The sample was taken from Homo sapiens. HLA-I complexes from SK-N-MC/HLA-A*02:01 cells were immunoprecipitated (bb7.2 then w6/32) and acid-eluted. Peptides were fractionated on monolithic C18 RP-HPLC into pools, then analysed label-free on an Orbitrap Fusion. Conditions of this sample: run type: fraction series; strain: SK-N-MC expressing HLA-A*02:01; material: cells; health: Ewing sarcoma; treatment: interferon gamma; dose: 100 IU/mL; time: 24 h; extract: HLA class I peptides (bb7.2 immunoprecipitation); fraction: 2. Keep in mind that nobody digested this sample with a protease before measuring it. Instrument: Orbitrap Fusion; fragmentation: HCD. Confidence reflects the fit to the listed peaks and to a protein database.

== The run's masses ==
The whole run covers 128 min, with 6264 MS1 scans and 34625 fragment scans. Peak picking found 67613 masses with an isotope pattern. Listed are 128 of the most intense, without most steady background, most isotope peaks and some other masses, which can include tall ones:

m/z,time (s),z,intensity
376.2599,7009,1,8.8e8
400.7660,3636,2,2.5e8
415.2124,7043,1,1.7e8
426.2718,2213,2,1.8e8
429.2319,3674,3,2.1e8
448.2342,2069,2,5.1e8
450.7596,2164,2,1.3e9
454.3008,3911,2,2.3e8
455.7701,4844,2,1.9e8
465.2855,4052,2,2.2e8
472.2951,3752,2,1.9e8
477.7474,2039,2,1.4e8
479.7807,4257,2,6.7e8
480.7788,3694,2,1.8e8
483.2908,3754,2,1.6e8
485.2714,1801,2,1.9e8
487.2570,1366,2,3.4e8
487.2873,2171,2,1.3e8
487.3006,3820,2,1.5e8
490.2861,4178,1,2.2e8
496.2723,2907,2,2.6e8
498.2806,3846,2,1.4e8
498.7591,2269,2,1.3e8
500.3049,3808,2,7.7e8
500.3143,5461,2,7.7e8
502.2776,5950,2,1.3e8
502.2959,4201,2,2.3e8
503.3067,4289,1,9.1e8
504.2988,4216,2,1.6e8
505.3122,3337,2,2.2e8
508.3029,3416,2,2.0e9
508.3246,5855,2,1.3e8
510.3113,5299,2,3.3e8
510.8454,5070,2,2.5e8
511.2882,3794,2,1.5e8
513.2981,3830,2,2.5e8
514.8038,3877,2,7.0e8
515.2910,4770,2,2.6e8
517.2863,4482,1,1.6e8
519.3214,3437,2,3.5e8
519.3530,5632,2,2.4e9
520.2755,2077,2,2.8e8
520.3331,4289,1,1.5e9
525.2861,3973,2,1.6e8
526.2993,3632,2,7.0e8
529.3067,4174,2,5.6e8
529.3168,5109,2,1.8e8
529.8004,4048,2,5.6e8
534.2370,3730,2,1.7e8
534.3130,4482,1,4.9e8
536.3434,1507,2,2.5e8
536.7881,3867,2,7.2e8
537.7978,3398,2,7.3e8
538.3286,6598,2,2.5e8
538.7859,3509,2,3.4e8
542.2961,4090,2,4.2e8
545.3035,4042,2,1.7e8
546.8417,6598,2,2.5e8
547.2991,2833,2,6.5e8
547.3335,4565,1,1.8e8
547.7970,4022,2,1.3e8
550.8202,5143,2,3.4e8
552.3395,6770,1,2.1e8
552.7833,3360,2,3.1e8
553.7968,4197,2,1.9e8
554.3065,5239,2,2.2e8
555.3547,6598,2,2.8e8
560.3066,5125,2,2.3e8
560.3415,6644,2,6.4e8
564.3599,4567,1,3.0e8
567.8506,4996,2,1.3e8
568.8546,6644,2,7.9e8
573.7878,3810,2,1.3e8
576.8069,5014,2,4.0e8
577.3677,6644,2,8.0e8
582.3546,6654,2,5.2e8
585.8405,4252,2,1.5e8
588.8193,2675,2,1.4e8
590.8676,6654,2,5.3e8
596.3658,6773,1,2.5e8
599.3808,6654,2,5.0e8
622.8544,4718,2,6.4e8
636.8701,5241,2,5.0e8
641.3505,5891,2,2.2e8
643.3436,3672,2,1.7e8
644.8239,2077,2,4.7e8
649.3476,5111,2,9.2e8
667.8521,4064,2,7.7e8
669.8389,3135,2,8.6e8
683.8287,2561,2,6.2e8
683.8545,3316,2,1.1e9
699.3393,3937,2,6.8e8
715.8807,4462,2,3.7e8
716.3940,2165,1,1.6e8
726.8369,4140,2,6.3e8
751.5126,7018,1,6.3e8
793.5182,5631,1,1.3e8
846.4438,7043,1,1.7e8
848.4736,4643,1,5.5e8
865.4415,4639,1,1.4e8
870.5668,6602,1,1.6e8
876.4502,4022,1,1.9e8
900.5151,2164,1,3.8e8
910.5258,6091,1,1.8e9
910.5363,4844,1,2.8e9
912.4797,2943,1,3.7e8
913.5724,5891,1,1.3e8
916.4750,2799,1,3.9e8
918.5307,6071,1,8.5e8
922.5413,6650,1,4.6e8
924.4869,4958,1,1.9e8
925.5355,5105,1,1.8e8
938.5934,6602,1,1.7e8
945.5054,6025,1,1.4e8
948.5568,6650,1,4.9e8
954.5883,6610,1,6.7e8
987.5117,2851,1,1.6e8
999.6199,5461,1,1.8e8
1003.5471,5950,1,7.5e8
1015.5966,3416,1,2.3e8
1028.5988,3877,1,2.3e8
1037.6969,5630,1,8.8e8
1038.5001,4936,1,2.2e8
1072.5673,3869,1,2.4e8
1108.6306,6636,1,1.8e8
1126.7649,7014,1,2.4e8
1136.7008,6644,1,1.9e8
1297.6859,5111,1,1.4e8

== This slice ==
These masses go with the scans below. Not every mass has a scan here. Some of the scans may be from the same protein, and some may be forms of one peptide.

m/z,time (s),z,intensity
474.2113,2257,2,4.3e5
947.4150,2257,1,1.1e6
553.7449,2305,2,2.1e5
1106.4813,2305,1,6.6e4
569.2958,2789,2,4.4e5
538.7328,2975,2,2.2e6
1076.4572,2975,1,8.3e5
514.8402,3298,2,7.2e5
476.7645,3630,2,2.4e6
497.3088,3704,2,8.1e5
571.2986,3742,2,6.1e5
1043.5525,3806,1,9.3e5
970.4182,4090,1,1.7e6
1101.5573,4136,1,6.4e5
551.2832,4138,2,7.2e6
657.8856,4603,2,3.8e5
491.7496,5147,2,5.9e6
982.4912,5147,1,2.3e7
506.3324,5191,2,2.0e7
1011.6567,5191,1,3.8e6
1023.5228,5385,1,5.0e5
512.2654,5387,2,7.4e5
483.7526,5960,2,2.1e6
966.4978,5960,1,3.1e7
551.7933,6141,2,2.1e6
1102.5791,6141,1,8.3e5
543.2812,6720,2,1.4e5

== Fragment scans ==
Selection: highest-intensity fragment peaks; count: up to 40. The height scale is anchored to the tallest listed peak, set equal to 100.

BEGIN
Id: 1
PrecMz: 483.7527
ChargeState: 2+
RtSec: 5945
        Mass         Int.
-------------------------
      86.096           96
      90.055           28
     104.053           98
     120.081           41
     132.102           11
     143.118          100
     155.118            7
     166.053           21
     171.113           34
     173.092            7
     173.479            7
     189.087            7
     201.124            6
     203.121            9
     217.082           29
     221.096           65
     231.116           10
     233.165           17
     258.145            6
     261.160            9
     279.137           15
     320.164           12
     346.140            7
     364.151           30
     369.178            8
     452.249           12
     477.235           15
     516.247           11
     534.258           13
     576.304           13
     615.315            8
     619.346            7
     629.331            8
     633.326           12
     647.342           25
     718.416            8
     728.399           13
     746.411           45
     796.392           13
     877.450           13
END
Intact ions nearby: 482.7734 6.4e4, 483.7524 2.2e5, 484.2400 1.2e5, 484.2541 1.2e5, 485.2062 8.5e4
Potential peptides:
1) GISEFIVMA - 99%
Protein: NHP2-like protein 1 (SNU13, P55769)
Fragment annotation: y1 90.06, y2 221.10, y3 320.16, y7 796.39, b2 171.11, b3 258.15, b5 534.26, b6 647.34, b7 746.41, b8 877.45, b4-H2O 369.18, b5-H2O 516.25, b6-H2O 629.33, b7-H2O 728.40, a2 143.12, a6 619.35, a7 718.42, int(SE-CO) 189.09, int(IS) 201.12, int(VM-CO) 203.12, int(SE) 217.08, int(VM) 231.12, int(FI-CO) 233.17, int(FI) 261.16, int(SEF-H2O) 346.14, int(SEF) 364.15, int(ISEF) 477.24, Imm-L/I 86.10, Imm-M 104.05, Imm-F 120.08

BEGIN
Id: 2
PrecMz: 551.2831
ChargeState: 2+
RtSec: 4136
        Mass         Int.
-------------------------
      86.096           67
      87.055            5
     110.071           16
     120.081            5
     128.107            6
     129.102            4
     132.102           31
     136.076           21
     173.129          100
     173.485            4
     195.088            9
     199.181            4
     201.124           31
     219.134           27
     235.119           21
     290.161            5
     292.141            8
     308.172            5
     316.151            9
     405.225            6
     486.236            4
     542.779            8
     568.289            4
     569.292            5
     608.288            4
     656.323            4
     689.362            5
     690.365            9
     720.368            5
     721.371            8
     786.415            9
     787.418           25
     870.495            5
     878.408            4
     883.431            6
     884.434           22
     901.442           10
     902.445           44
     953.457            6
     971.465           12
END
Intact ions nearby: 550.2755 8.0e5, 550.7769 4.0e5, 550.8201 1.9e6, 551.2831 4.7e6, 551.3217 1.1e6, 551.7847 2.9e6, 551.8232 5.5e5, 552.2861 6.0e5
Potential peptides:
1) SIDPHGLYSL - 99%
Protein: Transcription regulator protein BACH1 (BACH1, O14867)
Fragment annotation: y1 132.10, y2 219.13, y6 689.36, y7 786.42, y8 901.44, b2 201.12, b3 316.15, b7 720.37, b8 883.43, a2 173.13, int(HG) 195.09, int(PH) 235.12, int(PHG) 292.14, int(HGL) 308.17, int(PHGL) 405.23, int(PHGLY) 568.29, Imm-L/I 86.10, Imm-H 110.07, Imm-Y 136.08

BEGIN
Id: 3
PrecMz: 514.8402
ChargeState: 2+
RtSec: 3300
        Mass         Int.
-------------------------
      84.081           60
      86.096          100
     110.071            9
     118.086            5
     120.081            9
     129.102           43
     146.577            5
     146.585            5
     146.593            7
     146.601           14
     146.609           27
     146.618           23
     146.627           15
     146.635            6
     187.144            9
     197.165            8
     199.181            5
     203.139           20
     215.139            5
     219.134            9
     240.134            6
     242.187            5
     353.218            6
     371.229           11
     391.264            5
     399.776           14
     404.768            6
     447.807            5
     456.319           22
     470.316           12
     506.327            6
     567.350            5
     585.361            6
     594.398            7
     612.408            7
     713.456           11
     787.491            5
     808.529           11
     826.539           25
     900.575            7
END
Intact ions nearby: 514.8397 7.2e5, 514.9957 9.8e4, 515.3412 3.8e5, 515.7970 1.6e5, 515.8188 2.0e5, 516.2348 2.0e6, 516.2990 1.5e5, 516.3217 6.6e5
Potential peptides:
1) KLEKLTILA - 99%
Protein: Syntaxin-5 (STX5, Q13190)
Fragment annotation: y2 203.14, y7 787.49, y8 900.58, b2 242.19, b3 371.23, b5 612.41, b6 713.46, b7 826.54, b8++ 470.32, b3-H2O 353.22, b5-H2O 594.40, b7-H2O 808.53, b7-H2O++ 404.77, precursor-NH3++ 506.33, int(LT-CO) 187.14, int(LT) 215.14, int(KLTI) 456.32, Imm-K-NH3 84.08, Imm-L/I 86.10

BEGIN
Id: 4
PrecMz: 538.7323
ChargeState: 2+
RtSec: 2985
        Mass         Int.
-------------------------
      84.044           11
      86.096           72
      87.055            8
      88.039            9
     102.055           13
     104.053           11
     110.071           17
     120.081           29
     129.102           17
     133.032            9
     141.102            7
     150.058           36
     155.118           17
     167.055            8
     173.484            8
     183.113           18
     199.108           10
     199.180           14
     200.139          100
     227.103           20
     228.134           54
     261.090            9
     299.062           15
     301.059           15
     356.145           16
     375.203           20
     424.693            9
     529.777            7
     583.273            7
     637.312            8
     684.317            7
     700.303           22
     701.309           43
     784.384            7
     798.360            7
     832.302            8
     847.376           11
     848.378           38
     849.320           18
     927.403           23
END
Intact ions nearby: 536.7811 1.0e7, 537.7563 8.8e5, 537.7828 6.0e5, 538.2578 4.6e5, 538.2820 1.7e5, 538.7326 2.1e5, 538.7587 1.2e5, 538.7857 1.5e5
Potential peptides:
1) NLPEETNEM - 99%
Protein: U2 small nuclear ribonucleoprotein B'' (SNRPB2, P08579)
Fragment annotation: y1 150.06, y7 849.32, b2 228.13, b5 583.27, b6 684.32, b7 798.36, b8 927.40, y2-H2O 261.09, y7-NH3 832.30, a1 87.06, a2 200.14, int(PE-CO) 199.11, int(PE) 227.10, int(PEE) 356.15, Imm-E-H2O 84.04, Imm-L/I 86.10, Imm-E 102.06, Imm-M 104.05

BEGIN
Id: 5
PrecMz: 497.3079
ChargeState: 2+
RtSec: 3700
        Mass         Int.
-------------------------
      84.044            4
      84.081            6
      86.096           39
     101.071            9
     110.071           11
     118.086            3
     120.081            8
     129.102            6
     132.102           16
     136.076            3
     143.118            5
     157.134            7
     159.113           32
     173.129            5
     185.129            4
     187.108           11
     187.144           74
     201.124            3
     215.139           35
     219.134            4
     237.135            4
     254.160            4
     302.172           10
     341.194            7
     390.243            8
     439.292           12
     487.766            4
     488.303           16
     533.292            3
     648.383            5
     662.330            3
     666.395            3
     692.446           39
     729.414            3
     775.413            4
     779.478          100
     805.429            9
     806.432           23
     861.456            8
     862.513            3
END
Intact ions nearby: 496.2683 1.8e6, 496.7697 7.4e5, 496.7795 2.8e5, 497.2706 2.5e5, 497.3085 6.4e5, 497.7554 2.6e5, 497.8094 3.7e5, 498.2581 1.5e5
Potential peptides:
1) TLSPRPPLI - 98%
Protein: AP-5 complex subunit mu-1 (AP5M1, Q9H0R1)
Fragment annotation: y1 132.10, y4 439.29, y6 692.45, y7 779.48, y7++ 390.24, b2 215.14, b3 302.17, b8 862.51, a2 187.14, precursor-H2O++ 488.30, int(LS-CO) 173.13, int(LS) 201.12, int(PR) 254.16, int(SPR) 341.19, Imm-L/I 86.10

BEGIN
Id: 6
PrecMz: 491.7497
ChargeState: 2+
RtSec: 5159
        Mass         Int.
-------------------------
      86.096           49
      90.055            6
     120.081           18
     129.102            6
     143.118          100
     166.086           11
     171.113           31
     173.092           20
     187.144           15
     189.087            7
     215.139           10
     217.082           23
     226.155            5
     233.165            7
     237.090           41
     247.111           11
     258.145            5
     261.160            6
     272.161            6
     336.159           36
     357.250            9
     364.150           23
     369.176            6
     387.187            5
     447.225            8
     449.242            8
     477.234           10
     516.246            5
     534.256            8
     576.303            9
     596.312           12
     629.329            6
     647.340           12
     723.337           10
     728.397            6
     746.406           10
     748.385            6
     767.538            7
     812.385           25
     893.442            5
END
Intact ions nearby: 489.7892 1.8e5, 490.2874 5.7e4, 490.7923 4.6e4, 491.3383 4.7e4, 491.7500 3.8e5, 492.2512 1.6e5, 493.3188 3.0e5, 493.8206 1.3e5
Relative to scan 1, this peptide measures about 15.99 Da heavier. Recurring here: that scan's b2, b3, b5, b6, b7 and y1. Moved by the same mass: that scan's b8 to 893.44, y2 to 237.09, y3 to 336.16, y7 to 812.39.
Potential peptides:
1) GISEFIVM(ox)A - 99%
Protein: NHP2-like protein 1 (SNU13, P55769)
Fragment annotation: y1 90.06, y2 237.09, y3 336.16, y4 449.24, y5 596.31, y7 812.39, b2 171.11, b3 258.15, b4 387.19, b5 534.26, b6 647.34, b7 746.41, b8 893.44, y2-CH4SO 173.09, y3-CH4SO 272.16, y7-CH4SO 748.39, b4-H2O 369.18, b5-H2O 516.25, b6-H2O 629.33, b7-H2O 728.40, a2 143.12, int(SE-CO) 189.09, int(SE) 217.08, int(FI-CO) 233.17, int(VM(ox)) 247.11, int(FI) 261.16, int(SEF) 364.15, int(ISEF) 477.23, Imm-L/I 86.10, Imm-F 120.08

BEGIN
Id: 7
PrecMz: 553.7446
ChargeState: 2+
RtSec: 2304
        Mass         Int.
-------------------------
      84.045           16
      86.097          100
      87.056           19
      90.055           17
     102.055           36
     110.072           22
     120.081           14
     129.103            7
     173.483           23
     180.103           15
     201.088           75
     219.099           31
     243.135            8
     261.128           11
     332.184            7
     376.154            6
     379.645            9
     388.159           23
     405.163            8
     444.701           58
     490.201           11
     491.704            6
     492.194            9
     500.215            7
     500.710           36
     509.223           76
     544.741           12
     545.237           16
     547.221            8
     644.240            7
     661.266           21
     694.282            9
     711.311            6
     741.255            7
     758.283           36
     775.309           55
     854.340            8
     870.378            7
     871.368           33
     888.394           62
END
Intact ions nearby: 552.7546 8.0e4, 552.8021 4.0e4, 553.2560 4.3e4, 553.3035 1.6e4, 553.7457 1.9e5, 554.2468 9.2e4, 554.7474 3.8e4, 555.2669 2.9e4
Potential peptides:
1) LM(ox)DNGNNLEA - 99%
Protein: Tudor domain-containing protein 3 (TDRD3, Q9H7E2)
Fragment annotation: y1 90.06, y2 219.10, y3 332.18, b2 261.13, b3 376.15, b4 490.20, b5 547.22, b6 661.27, b7 775.31, b8 888.39, y2-H2O 201.09, b6-NH3 644.24, b7-CH4SO 711.31, b7-NH3 758.28, b8-H2O 870.38, b8-NH3 871.37, precursor-H2O++ 544.74, precursor-NH3++ 545.24, int(LE) 243.14, Imm-E-H2O 84.05, Imm-L/I 86.10, Imm-N 87.06, Imm-E 102.06

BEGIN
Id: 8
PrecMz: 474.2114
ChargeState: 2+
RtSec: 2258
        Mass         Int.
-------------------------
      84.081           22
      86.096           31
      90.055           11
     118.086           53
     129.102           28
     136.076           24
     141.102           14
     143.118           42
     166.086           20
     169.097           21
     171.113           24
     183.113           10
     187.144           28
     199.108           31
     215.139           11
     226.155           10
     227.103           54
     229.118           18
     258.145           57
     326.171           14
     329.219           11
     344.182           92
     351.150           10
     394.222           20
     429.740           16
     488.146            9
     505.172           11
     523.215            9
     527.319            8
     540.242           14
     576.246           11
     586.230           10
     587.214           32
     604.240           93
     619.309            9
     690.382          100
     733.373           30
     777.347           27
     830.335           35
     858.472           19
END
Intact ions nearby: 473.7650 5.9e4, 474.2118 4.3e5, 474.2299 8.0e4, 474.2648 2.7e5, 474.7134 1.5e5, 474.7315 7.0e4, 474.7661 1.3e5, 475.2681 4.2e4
Potential peptides:
1) VM(ox)NDGAPEV - 90%
Protein: Phosphatidylinositol 3,4,5-trisphosphate-dependent Rac exchanger 1 protein (PREX1, Q8TCU6)
Fragment annotation: y1 118.09, y3 344.18, b6 604.24, b8 830.34, y2-H2O 229.12, y3-H2O 326.17, b2-CH4SO 183.11, b6-CH4SO 540.24, b6-H2O 586.23, b6-NH3 587.21, a6 576.25
Probable second peptide in the scan: KLSPTYPAA/2 at m/z 474.26, with y1 90.06, y3 258.15, b3 329.22, b5 527.32, y6 619.31, b6 690.38, b8 858.47

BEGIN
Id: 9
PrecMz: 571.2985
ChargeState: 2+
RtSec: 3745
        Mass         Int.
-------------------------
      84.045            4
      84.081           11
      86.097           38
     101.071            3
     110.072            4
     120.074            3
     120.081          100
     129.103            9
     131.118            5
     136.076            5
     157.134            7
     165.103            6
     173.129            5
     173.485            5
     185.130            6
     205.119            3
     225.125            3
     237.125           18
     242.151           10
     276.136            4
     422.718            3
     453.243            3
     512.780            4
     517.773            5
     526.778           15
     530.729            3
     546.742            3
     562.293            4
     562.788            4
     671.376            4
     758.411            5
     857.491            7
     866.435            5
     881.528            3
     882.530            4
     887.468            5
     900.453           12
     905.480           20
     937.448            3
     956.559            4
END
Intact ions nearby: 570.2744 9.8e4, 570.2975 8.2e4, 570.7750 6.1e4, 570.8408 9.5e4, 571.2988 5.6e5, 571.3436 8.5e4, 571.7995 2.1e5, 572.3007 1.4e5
Potential peptides:
1) IQDKSVSFFA - 99%
Protein: Elongator complex protein 6 (ELP6, Q0PNE2)
Fragment annotation: y2 237.13, y8 900.45, b2 242.15, b6 671.38, b7 758.41, b8 905.48, b8++ 453.24, b9++ 526.78, b2-NH3 225.13, b8-H2O 887.47, b9-H2O++ 517.77, precursor-H2O++ 562.29, precursor-NH3++ 562.79, Imm-Q-NH3 84.05, Imm-K-NH3 84.08, Imm-L/I 86.10, Imm-Q 101.07, Imm-F 120.08

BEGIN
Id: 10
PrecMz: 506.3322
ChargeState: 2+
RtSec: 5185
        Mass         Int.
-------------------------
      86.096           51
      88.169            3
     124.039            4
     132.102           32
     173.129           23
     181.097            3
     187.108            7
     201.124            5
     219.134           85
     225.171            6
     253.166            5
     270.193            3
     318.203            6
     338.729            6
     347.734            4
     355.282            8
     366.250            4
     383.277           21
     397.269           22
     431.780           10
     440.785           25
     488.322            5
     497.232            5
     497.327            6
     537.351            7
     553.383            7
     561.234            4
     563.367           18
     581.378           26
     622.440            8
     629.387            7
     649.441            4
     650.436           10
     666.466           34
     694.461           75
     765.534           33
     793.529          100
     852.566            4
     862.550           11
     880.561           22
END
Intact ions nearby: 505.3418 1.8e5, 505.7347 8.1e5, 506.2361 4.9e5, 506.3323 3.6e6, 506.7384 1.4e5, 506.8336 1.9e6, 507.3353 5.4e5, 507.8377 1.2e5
Potential peptides:
1) RLIPTLVSI - 99%
Protein: Importin-9 (IPO9, Q96P70)
Fragment annotation: y1 132.10, y2 219.13, y3 318.20, y6 629.39, b2 270.19, b3 383.28, b5 581.38, b6 694.46, b6++ 347.73, b7 793.53, b7++ 397.27, b8 880.56, b8++ 440.79, y2-H2O 201.12, b2-NH3 253.17, b3-NH3 366.25, b5-H2O 563.37, b6-H2O++ 338.73, b8-H2O 862.55, b8-H2O++ 431.78, a3 355.28, a5 553.38, a6 666.47, a7 765.53, a8 852.57, precursor-H2O++ 497.33, int(VS) 187.11, Imm-L/I 86.10

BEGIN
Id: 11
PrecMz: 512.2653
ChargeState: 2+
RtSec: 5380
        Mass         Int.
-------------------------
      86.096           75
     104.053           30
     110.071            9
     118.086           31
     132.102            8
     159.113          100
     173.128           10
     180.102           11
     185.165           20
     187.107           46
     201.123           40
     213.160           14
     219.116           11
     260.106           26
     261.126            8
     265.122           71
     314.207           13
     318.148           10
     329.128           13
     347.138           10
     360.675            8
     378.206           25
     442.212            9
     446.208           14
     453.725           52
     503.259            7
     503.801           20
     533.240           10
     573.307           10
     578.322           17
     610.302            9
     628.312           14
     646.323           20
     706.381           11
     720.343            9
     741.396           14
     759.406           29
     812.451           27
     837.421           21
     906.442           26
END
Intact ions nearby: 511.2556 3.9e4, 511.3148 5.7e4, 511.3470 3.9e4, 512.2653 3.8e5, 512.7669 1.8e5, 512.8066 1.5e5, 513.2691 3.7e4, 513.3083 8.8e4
Potential peptides:
1) SVMQSLIM(ox)V - 99%
Protein: Importin-9 (IPO9, Q96P70)
Fragment annotation: y1 118.09, y2 265.12, y3 378.21, y5 578.32, y6 706.38, y7 837.42, b2 187.11, b3 318.15, b4 446.21, b5 533.24, b6 646.32, b7 759.41, b8 906.44, y2-CH4SO 201.12, y3-CH4SO 314.21, b6-H2O 628.31, b7-H2O 741.40, a2 159.11, precursor-H2O++ 503.26, int(MQ) 260.11, int(IM(ox)) 261.13, int(MQS-H2O) 329.13, int(MQS) 347.14, Imm-L/I 86.10, Imm-M 104.05

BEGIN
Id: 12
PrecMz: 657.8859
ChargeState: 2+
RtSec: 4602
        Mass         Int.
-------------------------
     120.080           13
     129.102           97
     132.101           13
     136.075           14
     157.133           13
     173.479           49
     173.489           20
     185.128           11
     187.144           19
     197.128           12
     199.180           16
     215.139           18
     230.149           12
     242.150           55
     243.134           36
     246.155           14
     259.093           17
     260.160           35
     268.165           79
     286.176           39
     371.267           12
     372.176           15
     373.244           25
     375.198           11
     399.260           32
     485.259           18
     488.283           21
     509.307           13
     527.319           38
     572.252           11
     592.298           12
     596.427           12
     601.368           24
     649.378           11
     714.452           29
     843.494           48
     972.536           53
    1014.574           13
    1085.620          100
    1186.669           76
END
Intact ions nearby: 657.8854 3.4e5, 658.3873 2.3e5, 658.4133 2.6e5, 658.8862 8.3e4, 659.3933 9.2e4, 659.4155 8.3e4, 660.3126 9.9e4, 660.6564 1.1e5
Potential peptides:
1) KTLEEILLERA - 99%
Protein: Zinc finger CCCH domain-containing protein 11A (ZC3H11A, O75152)
Fragment annotation: y2 246.16, y3 375.20, y4 488.28, y5 601.37, y6 714.45, y7 843.49, y8 972.54, y9 1085.62, y10 1186.67, b2 230.15, precursor-NH3++ 649.38, int(LEE) 372.18, int(LEEI) 485.26

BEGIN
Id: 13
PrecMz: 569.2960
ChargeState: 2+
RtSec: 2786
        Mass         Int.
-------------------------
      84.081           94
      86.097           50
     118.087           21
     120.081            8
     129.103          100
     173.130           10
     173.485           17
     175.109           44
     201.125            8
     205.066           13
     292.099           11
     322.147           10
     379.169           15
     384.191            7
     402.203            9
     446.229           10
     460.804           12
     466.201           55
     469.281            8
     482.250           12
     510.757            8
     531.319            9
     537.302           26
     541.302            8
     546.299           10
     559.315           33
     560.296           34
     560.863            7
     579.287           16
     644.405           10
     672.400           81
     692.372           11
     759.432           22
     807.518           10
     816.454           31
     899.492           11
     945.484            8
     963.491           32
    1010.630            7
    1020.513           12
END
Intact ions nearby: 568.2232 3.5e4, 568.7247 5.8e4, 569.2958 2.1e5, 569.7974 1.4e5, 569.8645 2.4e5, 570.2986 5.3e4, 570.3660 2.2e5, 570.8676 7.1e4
Potential peptides:
1) KTSELLSGM(ox)GV - 99%
Protein: S-phase kinase-associated protein 2 (SKP2, Q13309)
Fragment annotation: y1 118.09, y2 175.11, y3 322.15, y4 379.17, y5 466.20, y6 579.29, y7 692.37, b4 446.23, b5 559.32, b6 672.40, b7 759.43, b8 816.45, b9 963.49, b9++ 482.25, b10 1020.51, b10++ 510.76, y5-CH4SO 402.20, b5-H2O 541.30, b9-CH4SO 899.49, b9-H2O 945.48, a5 531.32, a6 644.41, precursor-CH4SO++ 537.30, precursor-H2O++ 560.30, int(LS-CO) 173.13, int(LS) 201.13, int(GM(ox)) 205.07, int(SGM(ox)) 292.10, Imm-K-NH3 84.08, Imm-L/I 86.10

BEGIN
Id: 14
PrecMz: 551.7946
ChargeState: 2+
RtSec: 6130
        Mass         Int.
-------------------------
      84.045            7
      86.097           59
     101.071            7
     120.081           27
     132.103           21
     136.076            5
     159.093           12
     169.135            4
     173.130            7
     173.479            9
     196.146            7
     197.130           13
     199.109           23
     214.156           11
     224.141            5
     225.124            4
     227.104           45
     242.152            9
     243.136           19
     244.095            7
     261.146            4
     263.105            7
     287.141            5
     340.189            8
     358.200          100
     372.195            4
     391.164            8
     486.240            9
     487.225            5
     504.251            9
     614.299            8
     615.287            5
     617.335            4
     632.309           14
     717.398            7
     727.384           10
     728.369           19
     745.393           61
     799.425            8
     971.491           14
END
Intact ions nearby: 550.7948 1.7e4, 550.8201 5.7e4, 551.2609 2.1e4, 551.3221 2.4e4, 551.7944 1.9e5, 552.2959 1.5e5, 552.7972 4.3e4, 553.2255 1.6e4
Potential peptides:
1) QLFDQIPEL - 99%
Protein: Bifunctional peptidase and arginyl-hydroxylase JMJD5 (KDM8, Q8N371)
Fragment annotation: y1 132.10, y2 261.15, y3 358.20, b2 242.15, b4 504.25, b5 632.31, b6 745.39, b8 971.49, y2-H2O 243.14, y3-H2O 340.19, b2-H2O 224.14, b2-NH3 225.12, b3-NH3 372.20, b4-H2O 486.24, b4-NH3 487.23, b5-H2O 614.30, b5-NH3 615.29, b6-H2O 727.38, b6-NH3 728.37, a1 101.07, a2 214.16, a6 717.40, int(PE-CO) 199.11, int(PE) 227.10, int(DQ) 244.10, int(FD) 263.11, int(FDQ) 391.16, Imm-E-H2O 84.05, Imm-L/I 86.10, Imm-F 120.08

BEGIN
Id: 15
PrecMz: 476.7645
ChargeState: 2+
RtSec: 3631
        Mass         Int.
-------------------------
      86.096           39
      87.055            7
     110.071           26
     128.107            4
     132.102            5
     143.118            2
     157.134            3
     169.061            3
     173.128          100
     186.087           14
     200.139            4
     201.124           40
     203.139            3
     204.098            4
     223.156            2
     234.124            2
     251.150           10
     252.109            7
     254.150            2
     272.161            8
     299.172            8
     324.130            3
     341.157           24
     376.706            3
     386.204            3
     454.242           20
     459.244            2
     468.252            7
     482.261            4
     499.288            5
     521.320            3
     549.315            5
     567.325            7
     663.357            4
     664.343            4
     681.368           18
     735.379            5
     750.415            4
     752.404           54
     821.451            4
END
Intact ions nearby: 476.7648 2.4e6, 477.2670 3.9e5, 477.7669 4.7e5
Potential peptides:
1) SLANILHNA - 99%
Protein: Tetratricopeptide repeat protein 17 (TTC17, Q96AE7)
Fragment annotation: y2 204.10, y3 341.16, y4 454.24, y5 567.33, y6 681.37, y7 752.40, y7++ 376.71, b2 201.12, b3 272.16, b4 386.20, b5 499.29, y2-H2O 186.09, y3-NH3 324.13, y6-NH3 664.34, y7-NH3 735.38, b3-H2O 254.15, b5-NH3 482.26, a2 173.13, precursor-NH3++ 468.25, int(LH-CO) 223.16, int(LH) 251.15, int(HN) 252.11, int(LAN) 299.17, Imm-L/I 86.10, Imm-N 87.06, Imm-H 110.07

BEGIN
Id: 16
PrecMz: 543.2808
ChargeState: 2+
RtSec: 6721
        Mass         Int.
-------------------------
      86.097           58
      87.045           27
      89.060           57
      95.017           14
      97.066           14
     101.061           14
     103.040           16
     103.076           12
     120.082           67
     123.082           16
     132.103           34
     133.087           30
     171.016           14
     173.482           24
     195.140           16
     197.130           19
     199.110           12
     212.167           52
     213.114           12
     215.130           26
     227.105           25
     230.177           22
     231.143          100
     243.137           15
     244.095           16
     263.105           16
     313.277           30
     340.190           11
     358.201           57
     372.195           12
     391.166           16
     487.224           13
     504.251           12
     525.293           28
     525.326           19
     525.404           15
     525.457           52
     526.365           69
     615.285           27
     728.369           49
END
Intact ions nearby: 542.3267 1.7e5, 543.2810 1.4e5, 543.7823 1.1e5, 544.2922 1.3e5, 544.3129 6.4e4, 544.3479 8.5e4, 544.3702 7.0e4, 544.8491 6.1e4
Against scan 14, this peptide measures about 17.03 Da lighter. Shared peaks include that scan's y1 and y3. Shifted by that mass: scan 14's b4 to 487.22, b5 to 615.29, b6 to 728.37.
Potential peptides:
1) (pyro)-QLFDQIPEL - 65%
2) APSPFDLPEL - 35%
The fragments do not clearly separate these candidates.
Protein: Bifunctional peptidase and arginyl-hydroxylase JMJD5 (KDM8, Q8N371), if the peptide is right
Fragment annotation for the first candidate: y1 132.10, y3 358.20, b3 372.20, b4 487.22, b5 615.29, b6 728.37, y2-H2O 243.14, y3-H2O 340.19, a2 197.13, int(FDQ) 391.17, int(LFDQ) 504.25, Imm-L/I 86.10, Imm-F 120.08

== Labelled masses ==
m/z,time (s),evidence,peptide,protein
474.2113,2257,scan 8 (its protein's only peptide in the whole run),VM(ox)NDGAPEV,PREX1 (rests on one peptide)
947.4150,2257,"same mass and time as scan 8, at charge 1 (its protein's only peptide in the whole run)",VM(ox)NDGAPEV,PREX1 (rests on one peptide)
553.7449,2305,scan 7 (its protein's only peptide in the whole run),LM(ox)DNGNNLEA,TDRD3 (rests on one peptide)
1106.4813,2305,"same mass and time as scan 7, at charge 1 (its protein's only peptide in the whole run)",LM(ox)DNGNNLEA,TDRD3 (rests on one peptide)
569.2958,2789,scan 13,KTSELLSGM(ox)GV,SKP2
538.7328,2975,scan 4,NLPEETNEM,SNRPB2
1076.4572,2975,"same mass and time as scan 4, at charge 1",NLPEETNEM,SNRPB2
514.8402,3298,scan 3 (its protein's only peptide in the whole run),KLEKLTILA,STX5 (rests on one peptide)
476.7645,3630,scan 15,SLANILHNA,TTC17
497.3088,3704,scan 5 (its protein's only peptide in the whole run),TLSPRPPLI,AP5M1 (rests on one peptide)
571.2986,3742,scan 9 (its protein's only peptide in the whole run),IQDKSVSFFA,ELP6 (rests on one peptide)
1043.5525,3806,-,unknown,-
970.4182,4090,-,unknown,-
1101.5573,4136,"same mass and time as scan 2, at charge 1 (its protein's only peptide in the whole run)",SIDPHGLYSL,BACH1 (rests on one peptide)
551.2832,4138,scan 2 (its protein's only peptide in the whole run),SIDPHGLYSL,BACH1 (rests on one peptide)
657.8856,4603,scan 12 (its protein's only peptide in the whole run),KTLEEILLERA,ZC3H11A (rests on one peptide)
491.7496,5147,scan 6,GISEFIVM(ox)A,SNU13
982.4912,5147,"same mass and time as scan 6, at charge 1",GISEFIVM(ox)A,SNU13
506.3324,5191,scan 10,RLIPTLVSI,IPO9
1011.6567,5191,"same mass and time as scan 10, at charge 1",RLIPTLVSI,IPO9
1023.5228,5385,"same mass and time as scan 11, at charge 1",SVMQSLIM(ox)V,IPO9
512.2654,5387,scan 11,SVMQSLIM(ox)V,IPO9
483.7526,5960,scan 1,GISEFIVMA,SNU13
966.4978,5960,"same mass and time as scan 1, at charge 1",GISEFIVMA,SNU13
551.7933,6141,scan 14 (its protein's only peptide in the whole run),QLFDQIPEL,KDM8 (rests on one peptide)
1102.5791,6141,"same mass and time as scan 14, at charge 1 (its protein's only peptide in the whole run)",QLFDQIPEL,KDM8 (rests on one peptide)
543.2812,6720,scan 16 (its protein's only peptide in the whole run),(pyro)-QLFDQIPEL (uncertain),"KDM8, if the peptide is right (rests on one peptide)"

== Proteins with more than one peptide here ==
- Scans 10 and 11: 2 peptides of Importin-9 (IPO9, Q96P70). These scans cover residues 646-654 and 800-808 of its 1041 residues.